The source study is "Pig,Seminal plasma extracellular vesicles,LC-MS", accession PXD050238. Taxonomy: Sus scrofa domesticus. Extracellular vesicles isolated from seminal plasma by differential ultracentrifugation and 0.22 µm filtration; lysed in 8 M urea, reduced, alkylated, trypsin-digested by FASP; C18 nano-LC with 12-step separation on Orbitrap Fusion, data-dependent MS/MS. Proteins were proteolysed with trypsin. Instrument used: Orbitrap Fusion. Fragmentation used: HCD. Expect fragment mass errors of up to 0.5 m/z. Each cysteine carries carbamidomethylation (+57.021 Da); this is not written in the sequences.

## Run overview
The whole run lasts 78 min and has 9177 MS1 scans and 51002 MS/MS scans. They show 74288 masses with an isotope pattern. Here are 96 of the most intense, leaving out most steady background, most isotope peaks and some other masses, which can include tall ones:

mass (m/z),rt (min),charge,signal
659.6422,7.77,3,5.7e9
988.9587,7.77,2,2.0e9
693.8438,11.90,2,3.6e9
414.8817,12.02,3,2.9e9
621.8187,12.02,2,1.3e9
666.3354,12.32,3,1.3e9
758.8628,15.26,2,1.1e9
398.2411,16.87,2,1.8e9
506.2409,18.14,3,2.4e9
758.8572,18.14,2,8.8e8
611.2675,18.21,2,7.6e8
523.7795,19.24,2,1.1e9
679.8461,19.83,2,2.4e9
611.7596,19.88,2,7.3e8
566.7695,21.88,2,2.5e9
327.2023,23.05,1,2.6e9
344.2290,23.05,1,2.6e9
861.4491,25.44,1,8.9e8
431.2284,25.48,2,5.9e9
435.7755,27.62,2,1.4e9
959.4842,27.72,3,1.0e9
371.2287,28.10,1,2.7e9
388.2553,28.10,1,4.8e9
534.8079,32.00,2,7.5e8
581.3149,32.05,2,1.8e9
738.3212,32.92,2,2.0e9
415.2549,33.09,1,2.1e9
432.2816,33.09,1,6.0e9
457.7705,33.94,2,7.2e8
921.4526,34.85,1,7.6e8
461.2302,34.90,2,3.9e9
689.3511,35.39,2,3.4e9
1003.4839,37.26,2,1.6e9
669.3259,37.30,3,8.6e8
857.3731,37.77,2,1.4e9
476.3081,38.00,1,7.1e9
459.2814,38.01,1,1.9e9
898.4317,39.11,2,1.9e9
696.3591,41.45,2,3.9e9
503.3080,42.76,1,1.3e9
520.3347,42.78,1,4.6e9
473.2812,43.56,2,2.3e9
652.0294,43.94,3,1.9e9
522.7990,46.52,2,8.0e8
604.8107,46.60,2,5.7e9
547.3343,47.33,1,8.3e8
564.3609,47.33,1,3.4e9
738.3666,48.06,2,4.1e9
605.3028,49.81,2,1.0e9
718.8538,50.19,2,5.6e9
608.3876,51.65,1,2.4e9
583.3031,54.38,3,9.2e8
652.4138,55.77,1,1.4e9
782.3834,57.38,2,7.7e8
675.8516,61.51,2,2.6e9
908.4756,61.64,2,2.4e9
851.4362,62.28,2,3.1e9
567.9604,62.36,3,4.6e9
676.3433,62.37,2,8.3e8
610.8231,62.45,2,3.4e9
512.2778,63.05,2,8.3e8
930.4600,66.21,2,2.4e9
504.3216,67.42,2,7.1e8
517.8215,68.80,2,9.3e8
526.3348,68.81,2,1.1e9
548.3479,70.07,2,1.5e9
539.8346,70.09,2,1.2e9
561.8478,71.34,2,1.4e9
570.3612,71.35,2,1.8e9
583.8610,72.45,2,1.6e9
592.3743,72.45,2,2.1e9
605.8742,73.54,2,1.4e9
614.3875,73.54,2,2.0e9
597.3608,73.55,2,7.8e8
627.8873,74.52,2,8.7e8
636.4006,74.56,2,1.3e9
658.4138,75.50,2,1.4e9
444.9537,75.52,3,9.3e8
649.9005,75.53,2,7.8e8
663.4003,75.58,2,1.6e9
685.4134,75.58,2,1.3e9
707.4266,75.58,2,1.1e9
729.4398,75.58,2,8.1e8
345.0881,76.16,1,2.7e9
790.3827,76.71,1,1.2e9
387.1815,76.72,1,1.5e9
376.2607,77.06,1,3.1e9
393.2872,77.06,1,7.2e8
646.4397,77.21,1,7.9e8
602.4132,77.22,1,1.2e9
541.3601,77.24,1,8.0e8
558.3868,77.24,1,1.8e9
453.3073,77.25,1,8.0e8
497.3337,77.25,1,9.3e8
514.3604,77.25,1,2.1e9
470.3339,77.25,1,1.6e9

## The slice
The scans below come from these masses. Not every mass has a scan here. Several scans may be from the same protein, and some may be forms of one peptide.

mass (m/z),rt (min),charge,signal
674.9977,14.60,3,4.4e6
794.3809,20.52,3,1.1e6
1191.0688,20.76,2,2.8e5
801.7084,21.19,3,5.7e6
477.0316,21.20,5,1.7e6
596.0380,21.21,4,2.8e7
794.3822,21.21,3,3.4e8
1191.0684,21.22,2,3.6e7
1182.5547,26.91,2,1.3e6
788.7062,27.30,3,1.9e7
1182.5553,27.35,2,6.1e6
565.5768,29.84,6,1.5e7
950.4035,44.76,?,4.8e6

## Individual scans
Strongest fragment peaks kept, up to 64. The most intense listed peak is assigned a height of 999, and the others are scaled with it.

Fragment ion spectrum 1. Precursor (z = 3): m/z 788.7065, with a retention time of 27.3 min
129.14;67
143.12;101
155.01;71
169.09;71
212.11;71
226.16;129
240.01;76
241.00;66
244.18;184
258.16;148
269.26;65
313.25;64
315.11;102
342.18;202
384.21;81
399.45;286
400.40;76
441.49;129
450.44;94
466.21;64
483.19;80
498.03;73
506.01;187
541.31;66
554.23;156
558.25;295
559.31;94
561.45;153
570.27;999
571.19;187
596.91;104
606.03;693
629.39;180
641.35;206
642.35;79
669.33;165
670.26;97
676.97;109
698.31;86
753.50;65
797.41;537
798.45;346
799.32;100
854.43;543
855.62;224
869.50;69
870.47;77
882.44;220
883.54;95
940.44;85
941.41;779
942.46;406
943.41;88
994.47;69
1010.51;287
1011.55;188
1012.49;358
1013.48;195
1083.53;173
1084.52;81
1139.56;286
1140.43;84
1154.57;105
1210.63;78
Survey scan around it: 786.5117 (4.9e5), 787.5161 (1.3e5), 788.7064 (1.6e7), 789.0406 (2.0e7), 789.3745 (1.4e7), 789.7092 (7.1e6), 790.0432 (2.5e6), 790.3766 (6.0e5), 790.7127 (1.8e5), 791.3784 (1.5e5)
Best hit: [-17.0265]-QETPKDAEQEAAAASGPAAGGEAPK - almost certain, 99%
Protein: Brain abundant membrane attached signal protein 1 (BASP1, A0A8D0PSH7)
Fragment annotation: 129.14 = y1-18 | 226.16 = y2-18 | 244.18 = y2 | 315.11 = y3 | 342.18 = b3 | 399.45 = y9^2 | 483.19 = y5-18 | 506.01 = b9^2 | 541.31 = y6-17 | 558.25 = y6 | 559.31 = y6 iso1 | 570.27 = b10^2 | 606.03 = b11^2 | 629.39 = y7 | 641.35 = b12^2 | 676.97 = b13^2 | 753.50 = b7 | 797.41 = y9 | 798.45 = y9 iso1 | 854.43 = y10 | 855.62 = y10 iso1 | 882.44 = b8 | 883.54 = b8 iso1 | 941.41 = y11 | 942.46 = y11 iso1 | 994.47 = y12-18 | 1010.51 = b9 | 1011.55 = b9 iso1 | 1012.49 = y12 | 1013.48 = y12 iso1 | 1083.53 = y13 | 1084.52 = y13 iso1 | 1139.56 = b10 | 1140.43 = b10 iso1 | 1154.57 = y14 | 1210.63 = b11

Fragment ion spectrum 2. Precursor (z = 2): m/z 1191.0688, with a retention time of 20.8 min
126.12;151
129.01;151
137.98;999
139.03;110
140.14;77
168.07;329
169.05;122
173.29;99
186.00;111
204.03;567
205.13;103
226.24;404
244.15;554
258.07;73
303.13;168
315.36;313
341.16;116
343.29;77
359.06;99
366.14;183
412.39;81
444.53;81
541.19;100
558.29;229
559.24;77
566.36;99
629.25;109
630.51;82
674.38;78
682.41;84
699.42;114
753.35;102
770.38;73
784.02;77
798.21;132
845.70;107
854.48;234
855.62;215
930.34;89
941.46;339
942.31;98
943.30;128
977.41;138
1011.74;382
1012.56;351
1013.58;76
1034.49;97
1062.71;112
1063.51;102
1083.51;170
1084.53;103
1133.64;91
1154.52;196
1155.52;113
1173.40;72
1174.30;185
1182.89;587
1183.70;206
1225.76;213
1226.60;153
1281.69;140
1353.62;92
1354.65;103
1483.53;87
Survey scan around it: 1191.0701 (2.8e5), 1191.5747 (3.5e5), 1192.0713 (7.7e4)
Compared with scan 1, the neutral mass is about 17.03 Da heavier. Shared peaks include that scan's y3, y6, y7, y10, y11, y12, y13 and y14. Moved by the same mass: that scan's b3 to 359.06, b7 to 770.38.
Best hit: QETPKDAEQEAAAASGPAAGGEAPK - almost certain, 99%
Protein: Brain abundant membrane attached signal protein 1 (BASP1, A0A8D0PSH7)
Fragment annotation: 129.01 = y1-18 | 226.24 = y2-18 | 244.15 = y2 | 258.07 = b2 | 315.36 = y3 | 341.16 = b3-18 | 359.06 = b3 | 541.19 = y6-17 | 558.29 = y6 | 559.24 = y6 iso1 | 566.36 = b5-18 | 629.25 = y7 | 682.41 = y8-18 or b6-17 | 699.42 = b6 | 753.35 = b7-17 | 770.38 = b7 | 784.02 = b16-18^2 | 854.48 = y10 | 941.46 = y11 | 942.31 = y11 iso1 | 1012.56 = y12 | 1013.58 = y12 iso1 | 1062.71 = y23^2 | 1083.51 = y13 | 1084.53 = y13 iso1 | 1154.52 = y14 | 1155.52 = y14 iso1 | 1182.89 = prec-17^2 | 1225.76 = y15 | 1226.60 = y15 iso1 | 1354.65 = y16

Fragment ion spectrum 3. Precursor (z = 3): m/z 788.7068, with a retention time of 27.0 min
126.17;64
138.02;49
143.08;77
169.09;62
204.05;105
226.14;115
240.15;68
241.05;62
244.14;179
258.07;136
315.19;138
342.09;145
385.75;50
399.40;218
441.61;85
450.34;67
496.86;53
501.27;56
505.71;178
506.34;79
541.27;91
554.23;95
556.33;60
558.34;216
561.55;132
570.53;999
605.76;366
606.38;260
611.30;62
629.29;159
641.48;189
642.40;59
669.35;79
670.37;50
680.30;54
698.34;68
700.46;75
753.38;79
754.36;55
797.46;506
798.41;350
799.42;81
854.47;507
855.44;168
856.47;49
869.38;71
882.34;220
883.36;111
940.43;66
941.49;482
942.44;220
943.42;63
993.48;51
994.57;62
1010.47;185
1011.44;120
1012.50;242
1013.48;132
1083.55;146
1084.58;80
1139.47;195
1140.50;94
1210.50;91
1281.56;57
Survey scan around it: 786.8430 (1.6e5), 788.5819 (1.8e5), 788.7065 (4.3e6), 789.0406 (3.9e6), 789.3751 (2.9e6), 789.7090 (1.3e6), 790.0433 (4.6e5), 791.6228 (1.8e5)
Same precursor as scan 1 and at about the same time. Shared peaks include scan 1's y6, y7, y9, y9^2, y10, y11, y12 and y13.
Best hit: [-17.0265]-QETPKDAEQEAAAASGPAAGGEAPK - almost certain, 99%
Protein: Brain abundant membrane attached signal protein 1 (BASP1, A0A8D0PSH7)
Fragment annotation: 226.14 = y2-18 | 244.14 = y2 | 315.19 = y3 | 342.09 = b3 | 399.40 = y9^2 | 441.61 = b8^2 | 501.27 = y5 | 505.71 = b9^2 | 541.27 = y6-17 | 558.34 = y6 | 570.53 = b10^2 | 605.76 = b11^2 | 611.30 = y7-18 | 629.29 = y7 | 641.48 = b12^2 | 700.46 = y8 | 753.38 = b7 | 797.46 = y9 | 854.47 = y10 | 855.44 = y10 iso1 | 882.34 = b8 | 883.36 = b8 iso1 | 941.49 = y11 | 942.44 = y11 iso1 | 993.48 = b9-17 | 994.57 = y12-18 | 1010.47 = b9 | 1011.44 = b9 iso1 | 1012.50 = y12 | 1013.48 = y12 iso1 | 1083.55 = y13 | 1084.58 = y13 iso1 | 1139.47 = b10 | 1140.50 = b10 iso1 | 1210.50 = b11 | 1281.56 = b12

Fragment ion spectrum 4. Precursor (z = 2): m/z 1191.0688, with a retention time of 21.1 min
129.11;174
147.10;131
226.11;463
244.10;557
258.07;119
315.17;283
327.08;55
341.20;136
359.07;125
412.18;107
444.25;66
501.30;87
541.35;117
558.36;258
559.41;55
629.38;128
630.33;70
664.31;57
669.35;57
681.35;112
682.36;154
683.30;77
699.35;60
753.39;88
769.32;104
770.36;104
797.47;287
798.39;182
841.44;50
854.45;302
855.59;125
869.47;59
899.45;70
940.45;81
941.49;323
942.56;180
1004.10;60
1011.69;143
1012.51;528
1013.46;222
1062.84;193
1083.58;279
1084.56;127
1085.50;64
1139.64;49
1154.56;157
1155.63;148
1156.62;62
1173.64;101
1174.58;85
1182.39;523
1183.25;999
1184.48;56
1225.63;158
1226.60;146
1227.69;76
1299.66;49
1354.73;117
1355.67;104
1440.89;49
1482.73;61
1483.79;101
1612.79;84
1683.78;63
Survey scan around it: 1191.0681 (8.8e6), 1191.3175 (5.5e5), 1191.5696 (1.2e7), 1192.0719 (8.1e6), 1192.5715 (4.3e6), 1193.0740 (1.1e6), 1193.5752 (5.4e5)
The same precursor as scan 2 and at about the same time. The peaks in common include that scan's y10, y11, y12, y13, y14, y15, y16 and y23^2.
Best hit: QETPKDAEQEAAAASGPAAGGEAPK - almost certain, 99%
Protein: Brain abundant membrane attached signal protein 1 (BASP1, A0A8D0PSH7)
Fragment annotation: 129.11 = y1-18 | 147.10 = y1 | 226.11 = y2-18 | 244.10 = y2 | 258.07 = b2 | 315.17 = y3 | 341.20 = b3-18 | 359.07 = b3 | 444.25 = y4 | 501.30 = y5 | 541.35 = y6-17 | 558.36 = y6 | 559.41 = y6 iso1 | 629.38 = y7 | 630.33 = y7 iso1 | 681.35 = b6-18 | 682.36 = b6-17 or y8-18 | 699.35 = b6 | 753.39 = b7-17 | 770.36 = b7 | 797.47 = y9 | 798.39 = y9 iso1 | 841.44 = b17^2 | 854.45 = y10 | 855.59 = y10 iso1 | 899.45 = b8 | 941.49 = y11 | 942.56 = y11 iso1 | 1012.51 = y12 | 1013.46 = y12 iso1 | 1062.84 = y23^2 | 1083.58 = y13 | 1084.56 = y13 iso1 | 1139.64 = b10-17 | 1154.56 = y14 | 1182.39 = prec-18^2 | 1225.63 = y15 | 1226.60 = y15 iso1 | 1354.73 = y16 | 1355.67 = y16 iso1 | 1482.73 = y17

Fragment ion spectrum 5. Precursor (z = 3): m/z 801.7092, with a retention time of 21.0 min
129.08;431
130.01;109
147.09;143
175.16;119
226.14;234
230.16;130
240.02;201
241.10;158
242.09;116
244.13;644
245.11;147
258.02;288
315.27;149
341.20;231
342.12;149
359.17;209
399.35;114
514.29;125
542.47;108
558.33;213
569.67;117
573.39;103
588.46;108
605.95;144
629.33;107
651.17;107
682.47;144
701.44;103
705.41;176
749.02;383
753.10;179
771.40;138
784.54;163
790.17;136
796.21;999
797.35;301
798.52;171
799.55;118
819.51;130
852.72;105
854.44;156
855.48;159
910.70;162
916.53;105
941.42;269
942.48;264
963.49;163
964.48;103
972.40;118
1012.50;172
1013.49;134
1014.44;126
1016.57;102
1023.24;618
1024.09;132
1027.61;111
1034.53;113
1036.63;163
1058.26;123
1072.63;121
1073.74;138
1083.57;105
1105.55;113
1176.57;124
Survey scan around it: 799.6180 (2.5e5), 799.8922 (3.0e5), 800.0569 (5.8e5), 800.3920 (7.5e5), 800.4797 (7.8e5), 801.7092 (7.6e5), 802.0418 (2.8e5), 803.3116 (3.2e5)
Best hit: no reliable match

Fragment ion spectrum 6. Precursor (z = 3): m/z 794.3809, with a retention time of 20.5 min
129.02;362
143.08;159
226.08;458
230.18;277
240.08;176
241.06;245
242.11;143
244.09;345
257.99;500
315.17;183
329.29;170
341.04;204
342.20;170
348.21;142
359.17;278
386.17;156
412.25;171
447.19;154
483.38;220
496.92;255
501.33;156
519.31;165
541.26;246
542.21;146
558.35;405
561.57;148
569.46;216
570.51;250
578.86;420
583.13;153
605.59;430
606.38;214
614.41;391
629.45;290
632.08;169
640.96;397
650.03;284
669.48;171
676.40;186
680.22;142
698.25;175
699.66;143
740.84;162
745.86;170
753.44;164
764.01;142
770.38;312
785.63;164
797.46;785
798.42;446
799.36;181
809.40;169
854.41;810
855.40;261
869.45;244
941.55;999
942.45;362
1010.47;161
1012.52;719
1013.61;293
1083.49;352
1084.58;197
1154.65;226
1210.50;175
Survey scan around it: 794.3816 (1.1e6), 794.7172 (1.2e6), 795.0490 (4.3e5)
Same neutral mass as scan 2, in a different charge state and at about the same time. Shared peaks include scan 2's y3, y6, y7, y10, y11, y12, y13 and y14.
Best hit: QETPKDAEQEAAAASGPAAGGEAPK - almost certain, 99%
Protein: Brain abundant membrane attached signal protein 1 (BASP1, A0A8D0PSH7)
Fragment annotation: 129.02 = y1-18 | 226.08 = y2-18 | 230.18 = a2 | 240.08 = b2-18 | 241.06 = b2-17 | 244.09 = y2 | 257.99 = b2 | 315.17 = y3 | 359.17 = b3 | 501.33 = y5 | 541.26 = y6-17 | 558.35 = y6 | 578.86 = b10^2 | 614.41 = b11^2 | 629.45 = y7 | 640.96 = b12-18^2 | 650.03 = b12^2 | 676.40 = b13-18^2 | 753.44 = b7-17 | 770.38 = b7 | 797.46 = y9 | 798.42 = y9 iso1 | 854.41 = y10 | 855.40 = y10 iso1 | 941.55 = y11 | 942.45 = y11 iso1 | 1010.47 = b9-17 | 1012.52 = y12 | 1013.61 = y12 iso1 | 1083.49 = y13 | 1084.58 = y13 iso1 | 1154.65 = y14 | 1210.50 = b11-17

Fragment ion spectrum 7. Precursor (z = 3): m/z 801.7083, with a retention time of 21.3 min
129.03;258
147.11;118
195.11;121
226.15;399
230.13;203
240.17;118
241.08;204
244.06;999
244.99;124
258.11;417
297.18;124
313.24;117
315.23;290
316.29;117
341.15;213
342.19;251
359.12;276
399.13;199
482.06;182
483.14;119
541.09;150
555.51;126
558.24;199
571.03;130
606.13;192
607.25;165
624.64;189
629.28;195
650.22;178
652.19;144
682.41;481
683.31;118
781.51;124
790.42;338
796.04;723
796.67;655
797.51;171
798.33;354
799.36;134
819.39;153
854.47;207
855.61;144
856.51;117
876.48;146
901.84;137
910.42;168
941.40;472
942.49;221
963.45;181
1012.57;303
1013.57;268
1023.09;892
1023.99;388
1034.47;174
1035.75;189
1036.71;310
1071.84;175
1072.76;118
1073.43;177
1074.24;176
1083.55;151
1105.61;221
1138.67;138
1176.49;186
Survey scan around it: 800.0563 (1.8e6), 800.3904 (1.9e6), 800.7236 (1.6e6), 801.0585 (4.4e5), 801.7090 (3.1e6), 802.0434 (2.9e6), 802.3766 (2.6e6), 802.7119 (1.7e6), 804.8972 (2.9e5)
Best hit: unknown

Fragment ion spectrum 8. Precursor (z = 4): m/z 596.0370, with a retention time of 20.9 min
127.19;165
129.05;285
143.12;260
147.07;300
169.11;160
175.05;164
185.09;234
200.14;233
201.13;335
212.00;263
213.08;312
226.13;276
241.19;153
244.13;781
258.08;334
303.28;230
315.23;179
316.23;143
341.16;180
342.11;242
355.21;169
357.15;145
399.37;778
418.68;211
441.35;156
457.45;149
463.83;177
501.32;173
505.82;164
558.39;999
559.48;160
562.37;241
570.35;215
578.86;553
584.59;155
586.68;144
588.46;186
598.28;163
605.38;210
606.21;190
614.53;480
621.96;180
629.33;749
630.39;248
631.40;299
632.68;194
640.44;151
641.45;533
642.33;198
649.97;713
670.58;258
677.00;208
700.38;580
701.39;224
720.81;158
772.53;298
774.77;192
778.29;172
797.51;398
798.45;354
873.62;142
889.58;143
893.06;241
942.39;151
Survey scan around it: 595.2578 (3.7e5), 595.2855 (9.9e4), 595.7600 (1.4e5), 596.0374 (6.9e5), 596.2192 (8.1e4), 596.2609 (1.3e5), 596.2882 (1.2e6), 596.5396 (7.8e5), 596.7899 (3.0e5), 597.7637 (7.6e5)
The same neutral mass as scan 6, at another charge and at about the same time. Recurring here: that scan's b11^2, b12^2, y2, y3, y5, y6, y7 and y9.
Best hit: QETPKDAEQEAAAASGPAAGGEAPK - almost certain, 99%
Protein: Brain abundant membrane attached signal protein 1 (BASP1, A0A8D0PSH7)
Fragment annotation: 147.07 = y1 | 226.13 = y2-18 | 244.13 = y2 | 258.08 = b2 | 315.23 = y3 | 341.16 = b3-18 | 342.11 = b3-17 | 399.37 = y9^2 | 501.32 = y5 | 558.39 = y6 | 559.48 = y6 iso1 | 578.86 = b10^2 | 614.53 = b11^2 | 629.33 = y7 | 630.39 = y7 iso1 | 649.97 = b12^2 | 700.38 = y8 | 701.39 = y8 iso1 | 720.81 = b14^2 | 797.51 = y9

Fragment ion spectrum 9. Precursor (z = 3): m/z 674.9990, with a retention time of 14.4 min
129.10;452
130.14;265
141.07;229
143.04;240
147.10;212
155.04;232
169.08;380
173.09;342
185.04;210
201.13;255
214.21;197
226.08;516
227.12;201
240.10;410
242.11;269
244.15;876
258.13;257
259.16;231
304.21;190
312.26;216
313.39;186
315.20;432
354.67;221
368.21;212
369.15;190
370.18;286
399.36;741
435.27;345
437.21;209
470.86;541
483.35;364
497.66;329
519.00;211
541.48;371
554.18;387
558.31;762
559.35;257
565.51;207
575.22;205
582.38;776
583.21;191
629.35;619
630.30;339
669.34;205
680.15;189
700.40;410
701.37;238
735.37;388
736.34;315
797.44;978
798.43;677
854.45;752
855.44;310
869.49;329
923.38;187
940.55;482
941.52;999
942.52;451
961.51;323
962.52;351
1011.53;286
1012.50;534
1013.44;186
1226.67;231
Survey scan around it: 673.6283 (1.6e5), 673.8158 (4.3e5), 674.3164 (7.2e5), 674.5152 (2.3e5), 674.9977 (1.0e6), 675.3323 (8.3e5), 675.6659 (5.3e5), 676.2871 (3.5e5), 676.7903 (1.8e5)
Compared with scan 8, the neutral mass is about 358.14 Da lighter. The peaks in common include scan 8's y1, y2, y3, y6, y7, y8, y9 and y9^2. Shifted by that mass, divided by the ion's charge: scan 8's b11^2 to 435.27 (b8^2 here), b12^2 to 470.86 (b9^2 here).
Best hit: PKDAEQEAAAASGPAAGGEAPK - almost certain, 99%
Protein: Brain abundant membrane attached signal protein 1 (BASP1, A0A8D0PSH7)
Fragment annotation: 129.10 = y1-18 | 147.10 = y1 | 226.08 = b2 or y2-18 | 244.15 = y2 | 315.20 = y3 | 399.36 = y9^2 | 435.27 = b8^2 | 470.86 = b9^2 | 558.31 = y6 | 559.35 = y6 iso1 | 629.35 = y7 | 630.30 = y7 iso1 | 669.34 = b6 | 700.40 = y8 | 701.37 = y8 iso1 | 797.44 = y9 | 854.45 = y10 | 855.44 = y10 iso1 | 869.49 = b8 | 923.38 = b9-17 or y11-18 | 940.55 = b9 | 941.52 = y11 | 942.52 = y11 iso1 | 1011.53 = b10 | 1012.50 = y12 | 1013.44 = y12 iso1 | 1226.67 = b13

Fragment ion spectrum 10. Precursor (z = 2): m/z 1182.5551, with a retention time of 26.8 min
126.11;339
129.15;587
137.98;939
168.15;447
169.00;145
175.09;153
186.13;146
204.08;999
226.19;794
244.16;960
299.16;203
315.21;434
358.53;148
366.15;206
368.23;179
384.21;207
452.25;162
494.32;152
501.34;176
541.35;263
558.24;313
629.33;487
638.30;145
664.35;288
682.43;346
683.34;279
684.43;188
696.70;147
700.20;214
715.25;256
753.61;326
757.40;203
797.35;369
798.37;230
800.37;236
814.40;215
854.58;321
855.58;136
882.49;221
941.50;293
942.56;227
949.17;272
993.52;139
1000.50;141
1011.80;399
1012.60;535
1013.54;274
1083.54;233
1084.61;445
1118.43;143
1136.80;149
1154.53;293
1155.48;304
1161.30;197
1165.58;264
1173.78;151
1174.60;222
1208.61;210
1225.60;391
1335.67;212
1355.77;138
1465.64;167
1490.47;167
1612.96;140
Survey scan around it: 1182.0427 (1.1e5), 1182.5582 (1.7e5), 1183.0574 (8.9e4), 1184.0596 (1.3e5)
Same neutral mass as scan 1, at another charge. The peaks in common include that scan's y6, y7, y9, y10, y11, y12, y13 and y14.
Best hit: [-17.0265]-QETPKDAEQEAAAASGPAAGGEAPK - almost certain, 99%
Protein: Brain abundant membrane attached signal protein 1 (BASP1, A0A8D0PSH7)
Fragment annotation: 129.15 = y1-18 | 226.19 = y2-18 | 244.16 = y2 | 315.21 = y3 | 501.34 = y5 | 541.35 = y6-17 | 558.24 = y6 | 629.33 = y7 | 664.35 = b6-18 | 682.43 = b6 | 700.20 = y8 | 753.61 = b7 | 797.35 = y9 | 798.37 = y9 iso1 | 854.58 = y10 | 855.58 = y10 iso1 | 882.49 = b8 | 941.50 = y11 | 993.52 = b9-17 | 1012.60 = y12 | 1013.54 = y12 iso1 | 1083.54 = y13 | 1154.53 = y14 | 1173.78 = prec-18^2 | 1208.61 = y15-17 | 1225.60 = y15 | 1335.67 = b13-17 | 1465.64 = y17-17

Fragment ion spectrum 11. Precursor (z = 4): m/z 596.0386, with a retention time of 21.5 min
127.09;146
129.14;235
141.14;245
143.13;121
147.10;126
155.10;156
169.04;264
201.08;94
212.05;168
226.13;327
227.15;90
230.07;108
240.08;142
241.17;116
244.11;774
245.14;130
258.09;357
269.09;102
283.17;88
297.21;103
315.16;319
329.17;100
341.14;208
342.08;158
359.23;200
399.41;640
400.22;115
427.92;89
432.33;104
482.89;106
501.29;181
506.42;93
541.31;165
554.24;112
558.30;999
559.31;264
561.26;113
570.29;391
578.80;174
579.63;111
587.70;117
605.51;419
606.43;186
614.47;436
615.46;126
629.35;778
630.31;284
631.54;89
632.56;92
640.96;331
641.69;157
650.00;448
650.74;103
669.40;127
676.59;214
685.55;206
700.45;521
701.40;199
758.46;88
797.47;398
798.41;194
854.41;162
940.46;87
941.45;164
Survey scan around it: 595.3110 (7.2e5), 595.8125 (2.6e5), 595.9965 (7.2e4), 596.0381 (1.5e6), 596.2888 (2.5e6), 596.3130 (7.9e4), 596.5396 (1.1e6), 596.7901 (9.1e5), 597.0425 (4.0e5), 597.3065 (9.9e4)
The same neutral mass as scan 2, at another charge. Shared peaks include scan 2's b2, b3, y2, y3, y6, y7, y10 and y11.
Best hit: QETPKDAEQEAAAASGPAAGGEAPK - almost certain, 99%
Protein: Brain abundant membrane attached signal protein 1 (BASP1, A0A8D0PSH7)
Fragment annotation: 129.14 = y1-18 | 147.10 = y1 | 226.13 = y2-18 | 230.07 = a2 | 240.08 = b2-18 | 244.11 = y2 | 258.09 = b2 | 297.21 = y3-18 | 315.16 = y3 | 341.14 = b3-18 | 359.23 = b3 | 399.41 = y9^2 | 427.92 = y10^2 | 501.29 = y5 | 541.31 = y6-17 | 558.30 = y6 | 559.31 = y6 iso1 | 578.80 = b10^2 | 614.47 = b11^2 | 629.35 = y7 | 630.31 = y7 iso1 | 640.96 = b12-18^2 | 650.00 = b12^2 | 685.55 = b13^2 | 700.45 = y8 | 701.40 = y8 iso1 | 797.47 = y9 | 798.41 = y9 iso1 | 854.41 = y10 | 941.45 = y11

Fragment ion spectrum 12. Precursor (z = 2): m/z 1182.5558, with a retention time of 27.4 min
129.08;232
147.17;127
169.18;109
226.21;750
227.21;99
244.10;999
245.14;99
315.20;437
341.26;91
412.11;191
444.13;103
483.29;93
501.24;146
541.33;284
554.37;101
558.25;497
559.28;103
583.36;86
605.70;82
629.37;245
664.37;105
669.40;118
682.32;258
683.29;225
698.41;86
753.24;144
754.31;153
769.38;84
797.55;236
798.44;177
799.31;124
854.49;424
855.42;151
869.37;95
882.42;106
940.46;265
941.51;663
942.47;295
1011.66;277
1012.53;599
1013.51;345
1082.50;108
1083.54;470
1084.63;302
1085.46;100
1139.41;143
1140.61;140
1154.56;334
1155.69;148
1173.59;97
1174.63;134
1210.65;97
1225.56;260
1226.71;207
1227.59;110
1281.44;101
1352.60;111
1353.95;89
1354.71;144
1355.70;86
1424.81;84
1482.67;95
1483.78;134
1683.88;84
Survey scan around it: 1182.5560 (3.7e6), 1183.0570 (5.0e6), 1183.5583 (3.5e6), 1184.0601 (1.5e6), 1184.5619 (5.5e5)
The same neutral mass as scan 1, at another charge and at about the same time. The peaks in common include that scan's y3, y6, y7, y10, y11, y12, y13 and y14.
Best hit: [-17.0265]-QETPKDAEQEAAAASGPAAGGEAPK - almost certain, 99%
Protein: Brain abundant membrane attached signal protein 1 (BASP1, A0A8D0PSH7)
Fragment annotation: 129.08 = y1-18 | 147.17 = y1 | 226.21 = y2-18 | 244.10 = y2 | 315.20 = y3 | 444.13 = y4 | 483.29 = y5-18 | 501.24 = y5 | 541.33 = y6-17 | 558.25 = y6 | 559.28 = y6 iso1 | 629.37 = y7 | 664.37 = b6-18 | 682.32 = b6 | 753.24 = b7 | 797.55 = y9 or y18-18^2 | 854.49 = y10 | 855.42 = y10 iso1 | 882.42 = b8 | 941.51 = y11 | 942.47 = y11 iso1 | 1012.53 = y12 | 1013.51 = y12 iso1 | 1083.54 = y13 | 1084.63 = y13 iso1 | 1139.41 = b10 | 1154.56 = y14 | 1155.69 = y14 iso1 | 1173.59 = prec-18^2 | 1210.65 = b11 | 1225.56 = y15 | 1226.71 = y15 iso1 | 1281.44 = b12 | 1352.60 = b13 | 1354.71 = y16 | 1355.70 = y16 iso1 | 1482.67 = y17

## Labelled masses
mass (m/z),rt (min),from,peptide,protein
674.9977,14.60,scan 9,PKDAEQEAAAASGPAAGGEAPK,BASP1
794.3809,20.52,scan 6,QETPKDAEQEAAAASGPAAGGEAPK,BASP1
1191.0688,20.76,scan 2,QETPKDAEQEAAAASGPAAGGEAPK,BASP1
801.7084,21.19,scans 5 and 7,unassigned,-
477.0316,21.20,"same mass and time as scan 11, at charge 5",QETPKDAEQEAAAASGPAAGGEAPK,BASP1
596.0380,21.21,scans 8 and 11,QETPKDAEQEAAAASGPAAGGEAPK,BASP1
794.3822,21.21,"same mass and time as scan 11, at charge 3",QETPKDAEQEAAAASGPAAGGEAPK,BASP1
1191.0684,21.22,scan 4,QETPKDAEQEAAAASGPAAGGEAPK,BASP1
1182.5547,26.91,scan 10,[-17.0265]-QETPKDAEQEAAAASGPAAGGEAPK,BASP1
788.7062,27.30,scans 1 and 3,[-17.0265]-QETPKDAEQEAAAASGPAAGGEAPK,BASP1
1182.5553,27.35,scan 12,[-17.0265]-QETPKDAEQEAAAASGPAAGGEAPK,BASP1
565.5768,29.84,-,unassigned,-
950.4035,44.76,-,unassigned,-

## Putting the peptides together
- Scans 1, 2, 3, 4, 6, 8, 9, 10, 11 and 12: 2 peptides of Brain abundant membrane attached signal protein 1 (BASP1, A0A8D0PSH7). These scans cover residues 101-125 of its 228 residues.